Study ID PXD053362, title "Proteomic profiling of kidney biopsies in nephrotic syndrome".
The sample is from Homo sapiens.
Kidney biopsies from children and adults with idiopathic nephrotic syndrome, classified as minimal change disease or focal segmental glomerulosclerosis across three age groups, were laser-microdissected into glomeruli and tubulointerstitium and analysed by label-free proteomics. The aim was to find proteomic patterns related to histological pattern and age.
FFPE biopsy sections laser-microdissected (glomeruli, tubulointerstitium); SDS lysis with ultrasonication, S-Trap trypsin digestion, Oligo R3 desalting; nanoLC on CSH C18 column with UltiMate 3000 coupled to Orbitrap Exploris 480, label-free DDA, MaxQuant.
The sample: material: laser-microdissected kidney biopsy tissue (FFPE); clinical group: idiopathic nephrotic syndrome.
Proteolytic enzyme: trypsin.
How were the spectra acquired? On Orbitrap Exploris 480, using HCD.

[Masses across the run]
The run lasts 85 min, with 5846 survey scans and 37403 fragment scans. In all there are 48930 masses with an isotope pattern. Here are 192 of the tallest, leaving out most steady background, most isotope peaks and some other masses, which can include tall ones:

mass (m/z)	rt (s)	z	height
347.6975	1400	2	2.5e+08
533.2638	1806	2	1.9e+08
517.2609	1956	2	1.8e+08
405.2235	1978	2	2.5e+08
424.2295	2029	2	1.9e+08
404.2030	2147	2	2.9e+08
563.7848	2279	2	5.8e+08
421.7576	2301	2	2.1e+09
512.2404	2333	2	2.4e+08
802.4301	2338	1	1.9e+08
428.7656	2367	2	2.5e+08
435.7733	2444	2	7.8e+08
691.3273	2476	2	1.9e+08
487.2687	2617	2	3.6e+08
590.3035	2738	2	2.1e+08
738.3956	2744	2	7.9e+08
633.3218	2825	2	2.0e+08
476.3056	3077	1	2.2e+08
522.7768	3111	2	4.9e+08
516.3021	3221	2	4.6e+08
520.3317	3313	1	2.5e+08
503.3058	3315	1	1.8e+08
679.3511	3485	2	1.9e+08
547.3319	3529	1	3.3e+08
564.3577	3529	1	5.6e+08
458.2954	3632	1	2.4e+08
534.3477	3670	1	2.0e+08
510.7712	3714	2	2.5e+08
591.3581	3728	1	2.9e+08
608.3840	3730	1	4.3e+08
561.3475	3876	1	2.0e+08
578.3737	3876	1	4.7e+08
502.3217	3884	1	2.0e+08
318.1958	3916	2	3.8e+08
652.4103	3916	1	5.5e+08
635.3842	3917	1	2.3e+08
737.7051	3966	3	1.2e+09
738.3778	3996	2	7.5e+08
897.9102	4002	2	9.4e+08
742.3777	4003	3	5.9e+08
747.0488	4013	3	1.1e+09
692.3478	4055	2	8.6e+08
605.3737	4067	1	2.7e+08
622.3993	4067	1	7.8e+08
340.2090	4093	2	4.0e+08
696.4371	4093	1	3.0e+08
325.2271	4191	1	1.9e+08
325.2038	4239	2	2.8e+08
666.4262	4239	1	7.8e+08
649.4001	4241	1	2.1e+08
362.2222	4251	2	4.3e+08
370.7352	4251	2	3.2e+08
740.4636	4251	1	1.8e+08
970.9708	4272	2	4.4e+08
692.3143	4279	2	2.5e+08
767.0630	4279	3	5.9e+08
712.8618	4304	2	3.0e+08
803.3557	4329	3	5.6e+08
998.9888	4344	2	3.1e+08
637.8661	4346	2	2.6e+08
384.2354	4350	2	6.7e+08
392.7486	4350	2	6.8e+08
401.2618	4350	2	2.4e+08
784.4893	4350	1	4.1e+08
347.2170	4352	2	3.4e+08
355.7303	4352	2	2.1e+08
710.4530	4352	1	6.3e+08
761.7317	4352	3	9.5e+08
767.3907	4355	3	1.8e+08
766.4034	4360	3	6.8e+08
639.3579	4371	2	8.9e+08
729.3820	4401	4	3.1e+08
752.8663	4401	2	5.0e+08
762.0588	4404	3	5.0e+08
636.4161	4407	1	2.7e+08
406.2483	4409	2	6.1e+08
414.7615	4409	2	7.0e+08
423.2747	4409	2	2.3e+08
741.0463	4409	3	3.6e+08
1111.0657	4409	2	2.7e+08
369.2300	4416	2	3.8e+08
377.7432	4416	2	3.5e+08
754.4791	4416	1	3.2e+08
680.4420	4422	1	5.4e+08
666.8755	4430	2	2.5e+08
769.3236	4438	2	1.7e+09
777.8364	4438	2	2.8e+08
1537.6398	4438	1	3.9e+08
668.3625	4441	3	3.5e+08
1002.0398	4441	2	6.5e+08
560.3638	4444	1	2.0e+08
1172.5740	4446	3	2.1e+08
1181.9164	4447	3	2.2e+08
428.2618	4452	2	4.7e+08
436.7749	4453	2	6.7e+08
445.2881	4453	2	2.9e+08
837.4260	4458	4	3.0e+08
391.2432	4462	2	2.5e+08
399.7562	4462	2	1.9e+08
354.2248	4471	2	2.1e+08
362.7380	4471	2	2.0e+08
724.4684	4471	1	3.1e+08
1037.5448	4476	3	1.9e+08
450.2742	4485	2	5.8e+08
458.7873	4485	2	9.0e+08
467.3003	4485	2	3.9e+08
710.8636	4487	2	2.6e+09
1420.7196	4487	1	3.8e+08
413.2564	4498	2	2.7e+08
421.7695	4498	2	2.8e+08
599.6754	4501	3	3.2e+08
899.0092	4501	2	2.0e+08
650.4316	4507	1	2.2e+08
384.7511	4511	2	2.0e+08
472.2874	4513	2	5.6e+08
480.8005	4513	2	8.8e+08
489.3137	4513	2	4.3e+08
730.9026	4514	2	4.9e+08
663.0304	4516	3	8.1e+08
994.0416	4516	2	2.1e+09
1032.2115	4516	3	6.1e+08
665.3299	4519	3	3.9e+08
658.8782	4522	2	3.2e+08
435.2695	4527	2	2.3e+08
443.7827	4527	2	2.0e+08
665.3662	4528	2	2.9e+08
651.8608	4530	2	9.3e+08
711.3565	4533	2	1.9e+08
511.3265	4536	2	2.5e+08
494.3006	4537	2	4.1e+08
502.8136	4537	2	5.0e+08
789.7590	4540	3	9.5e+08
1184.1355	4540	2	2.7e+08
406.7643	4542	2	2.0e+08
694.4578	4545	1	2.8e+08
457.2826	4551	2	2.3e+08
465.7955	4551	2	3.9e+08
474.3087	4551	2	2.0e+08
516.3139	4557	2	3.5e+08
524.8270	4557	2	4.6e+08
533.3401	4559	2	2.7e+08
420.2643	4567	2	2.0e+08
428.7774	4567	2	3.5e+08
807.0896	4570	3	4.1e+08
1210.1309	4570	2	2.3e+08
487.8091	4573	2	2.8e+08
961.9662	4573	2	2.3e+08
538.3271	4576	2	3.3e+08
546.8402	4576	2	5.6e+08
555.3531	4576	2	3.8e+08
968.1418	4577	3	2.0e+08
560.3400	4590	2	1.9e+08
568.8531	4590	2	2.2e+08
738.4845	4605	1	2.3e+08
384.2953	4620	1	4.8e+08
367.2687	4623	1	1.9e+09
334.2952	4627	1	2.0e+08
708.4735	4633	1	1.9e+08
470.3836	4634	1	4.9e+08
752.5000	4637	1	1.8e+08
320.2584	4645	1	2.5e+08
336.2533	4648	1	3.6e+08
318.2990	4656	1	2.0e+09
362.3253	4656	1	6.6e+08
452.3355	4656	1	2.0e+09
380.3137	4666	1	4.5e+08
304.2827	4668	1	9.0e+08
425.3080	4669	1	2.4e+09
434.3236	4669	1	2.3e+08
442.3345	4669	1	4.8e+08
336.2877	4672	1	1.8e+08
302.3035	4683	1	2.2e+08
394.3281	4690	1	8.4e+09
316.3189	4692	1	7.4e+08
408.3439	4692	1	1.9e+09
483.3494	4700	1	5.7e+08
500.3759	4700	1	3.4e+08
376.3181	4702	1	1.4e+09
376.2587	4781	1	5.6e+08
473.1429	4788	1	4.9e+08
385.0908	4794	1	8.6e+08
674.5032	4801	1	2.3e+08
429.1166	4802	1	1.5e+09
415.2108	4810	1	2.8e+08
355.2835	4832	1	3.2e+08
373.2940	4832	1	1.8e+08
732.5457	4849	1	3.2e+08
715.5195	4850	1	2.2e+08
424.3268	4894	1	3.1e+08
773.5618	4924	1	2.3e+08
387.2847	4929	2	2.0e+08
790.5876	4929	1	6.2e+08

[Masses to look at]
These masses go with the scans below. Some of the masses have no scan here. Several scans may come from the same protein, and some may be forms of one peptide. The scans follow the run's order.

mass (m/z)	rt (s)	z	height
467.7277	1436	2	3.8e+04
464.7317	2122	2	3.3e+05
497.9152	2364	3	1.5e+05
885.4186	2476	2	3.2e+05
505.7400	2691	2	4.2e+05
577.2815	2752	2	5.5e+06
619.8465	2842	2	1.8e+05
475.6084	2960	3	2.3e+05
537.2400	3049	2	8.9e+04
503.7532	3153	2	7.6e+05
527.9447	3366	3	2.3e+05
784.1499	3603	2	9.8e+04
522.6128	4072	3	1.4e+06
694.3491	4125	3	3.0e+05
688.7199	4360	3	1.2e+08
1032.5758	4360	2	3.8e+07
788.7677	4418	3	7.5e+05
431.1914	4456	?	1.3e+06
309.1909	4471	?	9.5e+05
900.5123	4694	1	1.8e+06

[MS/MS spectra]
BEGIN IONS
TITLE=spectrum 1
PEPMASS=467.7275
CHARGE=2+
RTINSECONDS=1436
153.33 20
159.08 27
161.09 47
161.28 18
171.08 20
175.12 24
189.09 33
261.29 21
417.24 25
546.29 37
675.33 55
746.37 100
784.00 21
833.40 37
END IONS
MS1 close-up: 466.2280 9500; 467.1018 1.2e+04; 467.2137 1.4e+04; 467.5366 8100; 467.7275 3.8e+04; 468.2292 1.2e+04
Labelled peaks:
y1 +R	175.12
y3 +LE	417.24
y4 +E	546.29
y5 +E	675.33
y6 +A	746.37
y7 +S	833.40
b2 +TS	189.09
b2-H2O	171.08
a2	161.09
int(SA)	159.08
First choice: TSAEELER
Probability: 0.99

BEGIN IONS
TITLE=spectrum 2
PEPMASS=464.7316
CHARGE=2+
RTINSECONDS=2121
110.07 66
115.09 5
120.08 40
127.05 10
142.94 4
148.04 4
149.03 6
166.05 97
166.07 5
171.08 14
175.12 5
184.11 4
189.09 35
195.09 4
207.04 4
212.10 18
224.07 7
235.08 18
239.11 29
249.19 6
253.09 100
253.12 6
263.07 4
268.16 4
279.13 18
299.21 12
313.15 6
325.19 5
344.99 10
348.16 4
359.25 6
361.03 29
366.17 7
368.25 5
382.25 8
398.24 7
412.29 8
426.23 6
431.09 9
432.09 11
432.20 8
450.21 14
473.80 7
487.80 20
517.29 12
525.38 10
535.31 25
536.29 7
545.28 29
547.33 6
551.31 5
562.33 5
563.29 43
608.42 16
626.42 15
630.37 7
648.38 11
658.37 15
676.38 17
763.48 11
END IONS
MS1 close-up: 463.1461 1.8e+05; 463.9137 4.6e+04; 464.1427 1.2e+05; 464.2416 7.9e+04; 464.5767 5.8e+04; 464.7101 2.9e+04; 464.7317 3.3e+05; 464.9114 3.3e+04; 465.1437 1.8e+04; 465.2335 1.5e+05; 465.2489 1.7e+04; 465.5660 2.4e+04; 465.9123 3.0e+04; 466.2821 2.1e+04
Labelled peaks:
y1 +M(ox)	166.05
y2 +S	253.09
y3 +L	366.17
b2 +HT	239.11
b5 +GPG	450.21
b6 +I	563.29
b7 +L	676.38
y1-H2O	148.04
y2-CH4SO	189.09
y2-H2O	235.08
y3-H2O	348.16
b5-H2O	432.20
b6-H2O	545.28
b7-H2O	658.37
a7	648.38
int(GPG)	212.10
int(PGI)	268.16
int(TGPG)	313.15
int(GPGI)	325.19
imm. H	110.07
First choice: HTGPGILSM(ox)
Probability: 0.95

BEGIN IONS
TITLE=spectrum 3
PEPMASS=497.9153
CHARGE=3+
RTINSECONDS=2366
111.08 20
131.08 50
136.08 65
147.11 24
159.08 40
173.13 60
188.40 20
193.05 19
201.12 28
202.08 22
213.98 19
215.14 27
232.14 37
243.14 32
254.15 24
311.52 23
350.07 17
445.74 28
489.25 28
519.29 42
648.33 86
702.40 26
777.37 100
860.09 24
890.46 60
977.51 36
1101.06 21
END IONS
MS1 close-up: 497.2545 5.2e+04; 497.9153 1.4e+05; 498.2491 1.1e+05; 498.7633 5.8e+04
Labelled peaks:
y2 +GR	232.14
y4 +TK(cm)	519.29
y5 +E	648.33
y6 +E	777.37
y7 +L	890.46
y7++	445.74
y8 +S	977.51
y8++	489.25
b2 +AS	159.08
b3-H2O	254.15
a2	131.08
int(SL-CO)	173.13
int(SL)	201.12
int(NS)	202.08
int(LE-CO)	215.14
int(LE)	243.14
First choice: ASLENSLEETK(cm)GR
Probability: 0.75

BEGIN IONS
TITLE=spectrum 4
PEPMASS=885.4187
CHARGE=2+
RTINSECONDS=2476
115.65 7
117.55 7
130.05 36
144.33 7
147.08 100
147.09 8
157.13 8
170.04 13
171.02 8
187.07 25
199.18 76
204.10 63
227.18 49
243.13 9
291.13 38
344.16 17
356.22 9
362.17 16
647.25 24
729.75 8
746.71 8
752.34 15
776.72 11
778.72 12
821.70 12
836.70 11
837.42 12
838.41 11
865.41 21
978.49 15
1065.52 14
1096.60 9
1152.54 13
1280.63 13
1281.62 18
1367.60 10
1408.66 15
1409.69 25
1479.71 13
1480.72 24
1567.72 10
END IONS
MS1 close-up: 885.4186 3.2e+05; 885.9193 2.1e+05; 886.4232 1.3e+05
Labelled peaks:
y1 +Q	147.08
y2 +G	204.10
y3 +S	291.13
y4 +A	362.17
b2 +LL	227.18
b3 +E	356.22
b8	865.41
b9 +L	978.49
b10 +S	1065.52
b11 +S	1152.54
b12 +Q	1280.63
b13 +Q	1408.66
b14 +A	1479.71
y1-NH3	130.05
y2-NH3	187.07
y4-H2O	344.16
a2	199.18
int(LE)	243.13
First choice: LLEGEDAHLSSQQASGQ
Probability: 0.99

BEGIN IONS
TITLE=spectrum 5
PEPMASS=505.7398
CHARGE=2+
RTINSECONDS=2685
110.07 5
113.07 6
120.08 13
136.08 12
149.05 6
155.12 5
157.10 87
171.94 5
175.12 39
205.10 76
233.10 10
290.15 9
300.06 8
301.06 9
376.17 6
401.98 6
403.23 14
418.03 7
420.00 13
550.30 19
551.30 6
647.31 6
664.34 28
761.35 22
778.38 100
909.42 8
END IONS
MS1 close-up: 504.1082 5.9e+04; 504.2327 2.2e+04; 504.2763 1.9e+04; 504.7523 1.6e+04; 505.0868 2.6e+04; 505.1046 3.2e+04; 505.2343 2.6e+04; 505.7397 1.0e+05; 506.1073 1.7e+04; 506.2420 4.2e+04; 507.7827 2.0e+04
Labelled peaks:
y1 +R	175.12
y2 +D	290.15
y3 +L	403.23
y4 +F	550.30
y5 +N	664.34
y6 +N	778.38
y7 +M	909.42
b2 +TM	233.10
y5-NH3	647.31
y6-NH3	761.35
a2	205.10
imm. F	120.08
First choice: TMNNFLDR
Probability: 0.99

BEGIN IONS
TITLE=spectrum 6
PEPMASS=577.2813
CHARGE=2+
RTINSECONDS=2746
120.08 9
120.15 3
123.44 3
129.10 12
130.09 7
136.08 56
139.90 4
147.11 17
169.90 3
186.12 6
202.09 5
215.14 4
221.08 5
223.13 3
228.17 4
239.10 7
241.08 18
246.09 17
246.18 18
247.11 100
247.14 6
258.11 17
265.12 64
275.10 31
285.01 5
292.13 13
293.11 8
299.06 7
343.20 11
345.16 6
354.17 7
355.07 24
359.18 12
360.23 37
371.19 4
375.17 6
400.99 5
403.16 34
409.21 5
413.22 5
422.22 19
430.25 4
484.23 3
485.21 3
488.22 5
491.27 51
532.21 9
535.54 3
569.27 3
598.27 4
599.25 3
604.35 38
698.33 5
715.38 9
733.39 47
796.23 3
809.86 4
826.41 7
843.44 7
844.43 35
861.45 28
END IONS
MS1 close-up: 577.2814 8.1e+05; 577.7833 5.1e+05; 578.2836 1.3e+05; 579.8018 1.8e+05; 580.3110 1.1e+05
Labelled peaks:
y1 +K	147.11
y2 +V	246.18
y3 +N	360.23
y4 +M	491.27
y5 +L	604.35
y6 +E	733.39
y7 +Q	861.45
b2 +EY	293.11
y1-H2O	129.10
y1-NH3	130.09
y2-H2O	228.17
y3-NH3	343.20
y6-H2O	715.38
y7-H2O	843.44
y7-NH3	844.43
y7-H2O++	422.22
b2-H2O	275.10
b3-H2O	403.16
b4-H2O	532.21
a2	265.12
int(MN)	246.09
int(QE)	258.11
int(YQ)	292.13
int(MNV)	345.16
int(LMN)	359.18
int(QEL)	371.19
int(ELMN)	488.22
imm. Y	136.08
First choice: EYQELMNVK
Probability: 0.99

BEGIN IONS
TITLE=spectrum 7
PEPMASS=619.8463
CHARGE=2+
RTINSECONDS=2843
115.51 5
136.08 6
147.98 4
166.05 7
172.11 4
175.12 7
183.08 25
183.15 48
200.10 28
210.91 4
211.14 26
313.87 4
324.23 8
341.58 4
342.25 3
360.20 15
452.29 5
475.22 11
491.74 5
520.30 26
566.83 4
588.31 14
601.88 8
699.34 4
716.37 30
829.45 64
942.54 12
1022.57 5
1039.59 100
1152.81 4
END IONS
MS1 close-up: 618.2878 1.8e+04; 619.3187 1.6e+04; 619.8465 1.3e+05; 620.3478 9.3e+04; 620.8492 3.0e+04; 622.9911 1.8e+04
Labelled peaks:
y1 +R	175.12
y3 +NA	360.20
y4 +D	475.22
y5 +I	588.31
y6 +Q	716.37
y7 +L	829.45
y8 +I	942.54
y9 +P	1039.59
y9++	520.30
b2 +AQ	200.10
y6-NH3	699.34
y9-NH3	1022.57
b2-NH3	183.08
a2	172.11
int(PI-CO)	183.15
int(PI)	211.14
int(PIL)	324.23
int(QPIL)	452.29
First choice: AQPILQIDNAR
Probability: 0.99

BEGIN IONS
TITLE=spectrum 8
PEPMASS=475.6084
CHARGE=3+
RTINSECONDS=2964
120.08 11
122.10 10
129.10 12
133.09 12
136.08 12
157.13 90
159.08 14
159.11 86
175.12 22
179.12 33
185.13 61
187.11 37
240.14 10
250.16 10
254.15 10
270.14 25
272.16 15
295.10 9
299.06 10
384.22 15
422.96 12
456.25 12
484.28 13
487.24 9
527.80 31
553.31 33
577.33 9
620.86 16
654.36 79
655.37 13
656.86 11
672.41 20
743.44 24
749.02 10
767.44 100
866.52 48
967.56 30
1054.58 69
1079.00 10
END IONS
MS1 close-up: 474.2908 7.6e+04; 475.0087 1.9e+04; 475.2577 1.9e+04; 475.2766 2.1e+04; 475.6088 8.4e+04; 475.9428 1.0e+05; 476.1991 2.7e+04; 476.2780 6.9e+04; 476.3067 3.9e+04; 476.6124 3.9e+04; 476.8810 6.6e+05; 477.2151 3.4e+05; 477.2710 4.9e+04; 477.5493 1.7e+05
Labelled peaks:
y1 +R	175.12
y4 +SKY	553.31
y5 +T	654.36
y6 +L	767.44
y6++	384.22
y7 +V	866.52
y8 +T	967.56
y8++	484.28
y9 +S	1054.58
y9++	527.80
y10++ +V	577.33
y11++ +S	620.86
b2 +LA	185.13
b3 +S	272.16
b3-H2O	254.15
a2	157.13
int(AS)	159.08
int(SV-CO)	159.11
int(SV)	187.11
imm. Y	136.08
First choice: LASVSTVLTSKYR
Probability: 0.99

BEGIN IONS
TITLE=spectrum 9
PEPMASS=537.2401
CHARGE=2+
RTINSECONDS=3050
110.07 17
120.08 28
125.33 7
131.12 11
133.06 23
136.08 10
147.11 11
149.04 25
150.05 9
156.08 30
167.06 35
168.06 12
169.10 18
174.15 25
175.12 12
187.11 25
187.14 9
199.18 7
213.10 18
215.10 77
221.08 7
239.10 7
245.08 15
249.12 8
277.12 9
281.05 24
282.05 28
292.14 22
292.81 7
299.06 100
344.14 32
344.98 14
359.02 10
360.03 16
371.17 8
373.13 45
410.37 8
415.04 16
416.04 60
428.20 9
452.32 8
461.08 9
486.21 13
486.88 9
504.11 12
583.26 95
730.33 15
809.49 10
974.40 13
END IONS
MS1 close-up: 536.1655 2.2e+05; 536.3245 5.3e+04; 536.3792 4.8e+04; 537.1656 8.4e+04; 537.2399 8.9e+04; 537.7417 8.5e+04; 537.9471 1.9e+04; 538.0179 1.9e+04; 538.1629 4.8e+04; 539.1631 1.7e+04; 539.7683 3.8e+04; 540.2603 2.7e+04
Labelled peaks:
y1 +H	156.08
y2 +G	213.10
y3 +C(cam)	373.13
y4 +L	486.21
y5 +P	583.26
y5++	292.14
y6 +F	730.33
y8 +DE	974.40
b2 +VD	215.10
b3 +E	344.14
a2	187.11
int(DE)	245.08
int(PLC(cam))	371.17
imm. H	110.07
imm. F	120.08
First choice: VDEFPLC(cam)GH
Probability: 0.99

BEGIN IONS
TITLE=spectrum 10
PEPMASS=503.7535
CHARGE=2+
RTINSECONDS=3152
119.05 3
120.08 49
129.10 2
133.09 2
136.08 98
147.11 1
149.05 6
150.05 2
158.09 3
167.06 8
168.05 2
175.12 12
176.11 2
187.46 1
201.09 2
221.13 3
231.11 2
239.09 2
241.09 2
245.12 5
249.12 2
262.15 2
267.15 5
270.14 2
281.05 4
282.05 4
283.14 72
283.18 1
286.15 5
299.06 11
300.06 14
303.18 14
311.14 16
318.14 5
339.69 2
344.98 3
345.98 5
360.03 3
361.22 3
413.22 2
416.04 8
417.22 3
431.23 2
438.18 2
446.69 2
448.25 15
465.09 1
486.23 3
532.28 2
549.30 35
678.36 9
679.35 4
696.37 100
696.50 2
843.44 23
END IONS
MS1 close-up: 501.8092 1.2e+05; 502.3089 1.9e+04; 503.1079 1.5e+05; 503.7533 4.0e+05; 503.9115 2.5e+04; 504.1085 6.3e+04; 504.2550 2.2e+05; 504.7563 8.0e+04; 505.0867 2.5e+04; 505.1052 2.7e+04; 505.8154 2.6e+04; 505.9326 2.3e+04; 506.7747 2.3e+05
Labelled peaks:
y1 +R	175.12
y2 +S	262.15
y3 +V	361.22
y4 +S	448.25
y5 +T	549.30
y6 +F	696.37
y7 +F	843.44
b2 +YF	311.14
y1-NH3	158.09
y2-NH3	245.12
y4-NH3	431.23
y6-H2O	678.36
y6-H2O++	339.69
y7-H2O++	413.22
a2	283.14
int(FT-CO)	221.13
int(FT-H2O)	231.11
int(FT)	249.12
imm. F	120.08
imm. Y	136.08
First choice: YFFTSVSR
Probability: 0.99

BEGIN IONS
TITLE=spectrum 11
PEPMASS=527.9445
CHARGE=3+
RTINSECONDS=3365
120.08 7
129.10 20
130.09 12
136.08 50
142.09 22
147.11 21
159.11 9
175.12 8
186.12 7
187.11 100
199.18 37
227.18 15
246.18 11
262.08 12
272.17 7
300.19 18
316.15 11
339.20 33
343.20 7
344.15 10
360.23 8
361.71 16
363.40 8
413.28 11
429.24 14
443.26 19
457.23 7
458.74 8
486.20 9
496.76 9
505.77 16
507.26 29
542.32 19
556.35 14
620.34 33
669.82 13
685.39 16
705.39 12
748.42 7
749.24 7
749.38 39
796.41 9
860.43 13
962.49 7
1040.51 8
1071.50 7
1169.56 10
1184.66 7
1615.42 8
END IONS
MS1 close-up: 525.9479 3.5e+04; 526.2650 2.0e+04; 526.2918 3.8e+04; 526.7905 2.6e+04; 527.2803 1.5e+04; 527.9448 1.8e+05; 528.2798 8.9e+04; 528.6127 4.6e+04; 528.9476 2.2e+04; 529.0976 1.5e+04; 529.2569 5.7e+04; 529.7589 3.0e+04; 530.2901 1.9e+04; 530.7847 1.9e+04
Relative to scan 6, the neutral mass is about 428.26 Da heavier. Shared peaks include scan 6's y1, y2 and y3.
Labelled peaks:
y1 +K	147.11
y2 +V	246.18
y3 +N	360.23
y4 +M(ox)	507.26
y5 +L	620.34
y6 +E	749.38
y8 +YQ	1040.51
y9 +E	1169.56
b2 +LL	227.18
b3 +K(cm)	413.28
b4 +E	542.32
b5 +Y	705.39
b7 +QE	962.49
y1-H2O	129.10
y1-NH3	130.09
y3-NH3	343.20
y4-CH4SO	443.26
y5-CH4SO	556.35
y6-CH4SO	685.39
y7-NH3	860.43
y10-NH3++	669.82
a2	199.18
int(LK(cm))	300.19
int(K(cm)E)	316.15
int(LK(cm)E)	429.24
imm. Y	136.08
First choice: LLK(cm)EYQELM(ox)NVK
Probability: 0.75

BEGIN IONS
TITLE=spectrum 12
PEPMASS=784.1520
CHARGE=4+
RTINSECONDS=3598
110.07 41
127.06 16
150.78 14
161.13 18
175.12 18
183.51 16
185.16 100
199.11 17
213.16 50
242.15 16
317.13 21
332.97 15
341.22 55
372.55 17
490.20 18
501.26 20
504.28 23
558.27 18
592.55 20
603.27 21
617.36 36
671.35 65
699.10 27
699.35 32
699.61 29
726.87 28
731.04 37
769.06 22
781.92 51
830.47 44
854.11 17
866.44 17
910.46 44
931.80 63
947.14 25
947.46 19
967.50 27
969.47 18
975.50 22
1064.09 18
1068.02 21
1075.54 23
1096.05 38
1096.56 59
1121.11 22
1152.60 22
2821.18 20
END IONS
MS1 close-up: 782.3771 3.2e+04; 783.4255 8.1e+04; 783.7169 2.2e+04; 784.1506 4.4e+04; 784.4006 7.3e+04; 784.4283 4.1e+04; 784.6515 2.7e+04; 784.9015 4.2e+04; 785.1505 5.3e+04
Labelled peaks:
y1 +R	175.12
y4 +VTE	504.28
y5 +I	617.36
y7 +NV	830.47
y10 +NAH	1152.60
y14++	781.92
y20++	1096.05
y20+++	731.04
y26+++	931.80
b2 +VI	213.16
b3 +Q	341.22
b26+++	910.46
b18-NH3++	947.46
a2	185.16
int(PT)	199.11
int(IQ)	242.15
int(PTSGM(ox))	490.20
imm. H	110.07
y20++ isotope	1096.56
First choice: VIQPTSGM(ox)IGSLSM(ox)HPELANAHNVIVTER
Probability: 0.25
Alternative assignments: VIQP(ox)TSGMIGSLSM(ox)HPELANAHNVIVTER - 0.10
The peaks do not settle the modification site.

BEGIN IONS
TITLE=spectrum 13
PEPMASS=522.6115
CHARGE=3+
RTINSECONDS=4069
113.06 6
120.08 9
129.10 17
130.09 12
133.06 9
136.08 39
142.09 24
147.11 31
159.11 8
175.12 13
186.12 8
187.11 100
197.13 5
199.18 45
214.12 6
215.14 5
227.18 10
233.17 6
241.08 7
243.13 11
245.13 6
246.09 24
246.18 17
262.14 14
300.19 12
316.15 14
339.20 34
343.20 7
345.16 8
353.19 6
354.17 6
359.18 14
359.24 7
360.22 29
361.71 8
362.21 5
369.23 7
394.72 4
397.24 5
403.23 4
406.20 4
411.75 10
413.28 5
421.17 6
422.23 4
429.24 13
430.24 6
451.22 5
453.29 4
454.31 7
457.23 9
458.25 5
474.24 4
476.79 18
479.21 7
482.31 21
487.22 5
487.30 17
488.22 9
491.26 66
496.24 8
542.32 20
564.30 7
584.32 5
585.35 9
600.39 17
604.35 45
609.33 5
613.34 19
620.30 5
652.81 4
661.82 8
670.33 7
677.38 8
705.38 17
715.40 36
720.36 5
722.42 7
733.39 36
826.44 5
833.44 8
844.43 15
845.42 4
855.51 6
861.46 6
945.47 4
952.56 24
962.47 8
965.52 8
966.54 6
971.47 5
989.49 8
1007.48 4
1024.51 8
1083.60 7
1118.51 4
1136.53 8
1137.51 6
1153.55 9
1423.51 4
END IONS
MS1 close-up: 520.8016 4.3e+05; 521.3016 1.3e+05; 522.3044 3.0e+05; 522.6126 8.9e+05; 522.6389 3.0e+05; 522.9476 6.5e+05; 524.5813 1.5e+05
Relative to scan 6, the neutral mass is about 412.26 Da heavier. Shared peaks include that scan's y1, y2, y3, y4, y5, y6 and y7. Moved by the same mass: that scan's b2 to 705.38 (b5 here).
Labelled peaks:
y1 +K	147.11
y2 +V	246.18
y3 +N	360.22
y4 +M	491.26
y5 +L	604.35
y6 +E	733.39
y7 +Q	861.46
y8 +Y	1024.51
y9 +E	1153.55
y10++ +K(cm)	670.33
b2 +LL	227.18
b3 +K(cm)	413.28
b4 +E	542.32
b5 +Y	705.38
b6 +Q	833.44
b7 +E	962.47
y1-H2O	129.10
y1-NH3	130.09
y3-NH3	343.20
y4-NH3	474.24
y7-NH3	844.43
y7-H2O++	422.23
y8-NH3	1007.48
y9-NH3	1136.53
y10-NH3++	661.82
a2	199.18
a5	677.38
int(MNV)	345.16
int(LMN)	359.18
int(EYQ)	421.17
int(LK(cm)E)	429.24
int(K(cm)EY)	479.21
int(ELMN)	488.22
imm. Y	136.08
First choice: LLK(cm)EYQELMNVK
Probability: 0.75

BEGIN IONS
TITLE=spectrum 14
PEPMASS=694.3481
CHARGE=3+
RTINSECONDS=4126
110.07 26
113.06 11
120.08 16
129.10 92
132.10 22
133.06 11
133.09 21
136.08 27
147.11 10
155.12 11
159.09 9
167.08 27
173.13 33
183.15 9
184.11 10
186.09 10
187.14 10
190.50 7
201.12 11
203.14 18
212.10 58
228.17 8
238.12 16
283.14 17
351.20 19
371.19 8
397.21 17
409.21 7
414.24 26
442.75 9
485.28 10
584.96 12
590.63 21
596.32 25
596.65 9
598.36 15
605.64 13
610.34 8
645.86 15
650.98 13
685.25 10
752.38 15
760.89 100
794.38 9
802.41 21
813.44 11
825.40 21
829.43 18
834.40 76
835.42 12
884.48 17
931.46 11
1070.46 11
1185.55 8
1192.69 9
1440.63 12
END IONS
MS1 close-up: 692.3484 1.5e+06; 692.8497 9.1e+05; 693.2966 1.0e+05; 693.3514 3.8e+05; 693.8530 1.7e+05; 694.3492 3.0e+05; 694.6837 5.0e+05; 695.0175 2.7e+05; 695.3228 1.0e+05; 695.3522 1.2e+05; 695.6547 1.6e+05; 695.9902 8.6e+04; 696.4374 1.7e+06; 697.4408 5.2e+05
Labelled peaks:
y1 +L	132.10
y2 +A	203.14
b2 +KV	228.17
b4 +AD	414.24
b5 +A	485.28
b6 +L	598.36
b8 +TN	813.44
b9 +A	884.48
b9++	442.75
b12++ +VAH	596.32
b13++ +V	645.86
b15++ +DD	760.89
b16++ +M(ox)	834.40
b4-NH3	397.21
b15-NH3++	752.38
b16-H2O++	825.40
int(PNA)	283.14
int(ADAL)	371.19
imm. H	110.07
First choice: KVADALTNAVAHVDDM(ox)PNAL
Probability: 0.95

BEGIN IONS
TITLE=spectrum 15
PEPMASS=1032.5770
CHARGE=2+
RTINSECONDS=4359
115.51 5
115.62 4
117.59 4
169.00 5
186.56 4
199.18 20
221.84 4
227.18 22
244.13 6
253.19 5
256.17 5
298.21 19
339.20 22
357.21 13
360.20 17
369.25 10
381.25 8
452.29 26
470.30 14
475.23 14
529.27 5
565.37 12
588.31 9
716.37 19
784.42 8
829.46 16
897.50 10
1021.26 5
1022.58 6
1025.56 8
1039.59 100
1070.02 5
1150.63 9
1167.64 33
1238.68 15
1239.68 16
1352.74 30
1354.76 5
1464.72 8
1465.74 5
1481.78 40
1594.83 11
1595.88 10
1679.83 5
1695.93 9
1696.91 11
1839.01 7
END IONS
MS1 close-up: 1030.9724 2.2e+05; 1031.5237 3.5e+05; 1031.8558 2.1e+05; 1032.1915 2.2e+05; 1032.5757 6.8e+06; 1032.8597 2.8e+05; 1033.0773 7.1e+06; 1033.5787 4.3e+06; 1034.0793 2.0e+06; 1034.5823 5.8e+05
Against scan 7, the neutral mass is about 825.46 Da heavier. Recurring here: that scan's y3, y4, y5, y6, y7 and y9. Moved by the same mass: that scan's b2 to 1025.56 (b10 here).
Labelled peaks:
y3 +NAR	360.20
y4 +D	475.23
y5 +I	588.31
y6 +Q	716.37
y7 +L	829.46
y9 +PI	1039.59
y10 +Q	1167.64
y11 +A	1238.68
y12 +N	1352.74
y13 +E	1481.78
y14 +I	1594.83
y15 +T	1695.93
b2 +II	227.18
b3 +A	298.21
b4 +A	369.25
b5 +T	470.30
b9	897.50
b10 +Q	1025.56
y10-NH3	1150.63
y13-NH3	1464.72
b5-H2O	452.29
b6-H2O	565.37
a2	199.18
int(AAT)	244.13
int(IAA)	256.17
int(QPI)	339.20
int(IAAT)	357.21
y11 isotope	1239.68
First choice: IIAATIENAQPILQIDNAR
Probability: 0.99

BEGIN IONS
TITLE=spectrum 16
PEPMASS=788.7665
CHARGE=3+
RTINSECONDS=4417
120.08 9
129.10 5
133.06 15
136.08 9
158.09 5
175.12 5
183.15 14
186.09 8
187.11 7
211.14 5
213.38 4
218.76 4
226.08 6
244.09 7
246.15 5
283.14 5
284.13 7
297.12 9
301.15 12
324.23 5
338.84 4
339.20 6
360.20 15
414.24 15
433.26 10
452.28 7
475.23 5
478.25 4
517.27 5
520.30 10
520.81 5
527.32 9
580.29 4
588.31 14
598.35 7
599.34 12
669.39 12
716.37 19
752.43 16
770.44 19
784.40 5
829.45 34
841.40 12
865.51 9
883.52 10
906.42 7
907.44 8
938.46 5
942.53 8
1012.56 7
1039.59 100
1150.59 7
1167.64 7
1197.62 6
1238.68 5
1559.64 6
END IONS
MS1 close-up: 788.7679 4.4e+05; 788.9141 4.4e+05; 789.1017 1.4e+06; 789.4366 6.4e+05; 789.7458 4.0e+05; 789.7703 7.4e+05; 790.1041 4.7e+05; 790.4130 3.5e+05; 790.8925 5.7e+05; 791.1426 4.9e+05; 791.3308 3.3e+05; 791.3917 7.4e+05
Relative to scan 15, this peptide measures about 300.14 Da heavier. Shared peaks include that scan's y3, y4, y5, y6, y7, y9, y10 and y11. Moved by the same mass: that scan's b2 to 527.32 (b4 here), b3 to 598.35 (b5 here), b4 to 669.39 (b6 here), b5 to 770.44 (b7 here).
Labelled peaks:
y1 +R	175.12
y2 +A	246.15
y3 +N	360.20
y4 +D	475.23
y5 +I	588.31
y6 +Q	716.37
y7 +L	829.45
y8 +I	942.53
y9 +P	1039.59
y9++	520.30
y10 +Q	1167.64
y11 +A	1238.68
b2 +NK(cm)	301.15
b3 +I	414.24
b4 +I	527.32
b5 +A	598.35
b6 +A	669.39
b7 +T	770.44
b8 +I	883.52
b9 +E	1012.56
b11++ +NA	599.34
y1-NH3	158.09
b2-H2O	283.14
b2-NH3	284.13
b7-H2O	752.43
b8-H2O	865.51
b8-H2O++	433.26
int(PI-CO)	183.15
int(NA)	186.09
int(PI)	211.14
int(EN-H2O)	226.08
int(EN)	244.09
int(PIL)	324.23
int(QPI)	339.20
int(QPIL)	452.28
First choice: NK(cm)IIAATIENAQPILQIDNAR
Probability: 0.70
Alternative assignments: (cm)-NKIIAATIENAQPILQIDNAR - 0.05
The peaks do not settle the modification site.

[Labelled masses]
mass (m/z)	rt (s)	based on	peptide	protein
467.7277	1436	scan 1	TSAEELER	EVA1B (or a close relative)
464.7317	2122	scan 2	HTGPGILSM(ox)	PPIA (or a close relative)
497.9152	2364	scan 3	ASLENSLEETK(cm)GR (uncertain)	KRT14 (or a close relative), a contaminant, if the peptide is right
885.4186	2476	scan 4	LLEGEDAHLSSQQASGQ	KRT16 (or a close relative), a contaminant
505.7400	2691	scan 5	TMNNFLDR	DSG1, a contaminant
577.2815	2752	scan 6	EYQELMNVK	KRT6A (or a close relative), a contaminant
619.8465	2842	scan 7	AQPILQIDNAR	KRT16 (or a close relative), a contaminant
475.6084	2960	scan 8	LASVSTVLTSKYR	HBA1 (or a close relative)
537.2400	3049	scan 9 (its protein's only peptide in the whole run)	VDEFPLC(cam)GH	RPL10 (rests on one peptide)
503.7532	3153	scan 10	YFFTSVSR	HLA-A
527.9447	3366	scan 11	LLK(cm)EYQELM(ox)NVK (uncertain)	KRT6A (or a close relative), a contaminant, if the peptide is right
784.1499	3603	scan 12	VIQPTSGM(ox)IGSLSM(ox)HPELANAHNVIVTER (only a guess)	DSG1, a contaminant, if the peptide is right
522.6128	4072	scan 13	LLK(cm)EYQELMNVK (uncertain)	KRT6A (or a close relative), a contaminant, if the peptide is right
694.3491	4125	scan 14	KVADALTNAVAHVDDM(ox)PNAL	HBA1 (or a close relative)
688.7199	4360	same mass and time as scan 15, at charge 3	IIAATIENAQPILQIDNAR	KRT16 (or a close relative), a contaminant
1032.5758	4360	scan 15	IIAATIENAQPILQIDNAR	KRT16 (or a close relative), a contaminant
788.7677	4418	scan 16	NK(cm)IIAATIENAQPILQIDNAR (uncertain)	KRT16 (or a close relative), a contaminant, if the peptide is right
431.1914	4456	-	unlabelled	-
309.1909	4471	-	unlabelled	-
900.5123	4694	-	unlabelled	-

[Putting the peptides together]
- Scans 4, 7 and 15: 3 peptides of Keratin, type I cytoskeletal 16 (KRT16, P08779), a common contaminant. These scans cover residues 178-196 and 420-436 of its 473 residues. Scan 16 may belong here too.
- Scans 8 and 14: 2 peptides of Hemoglobin subunit alpha (HBA1, P69905). These scans cover residues 62-81 and 130-142 of its 142 residues.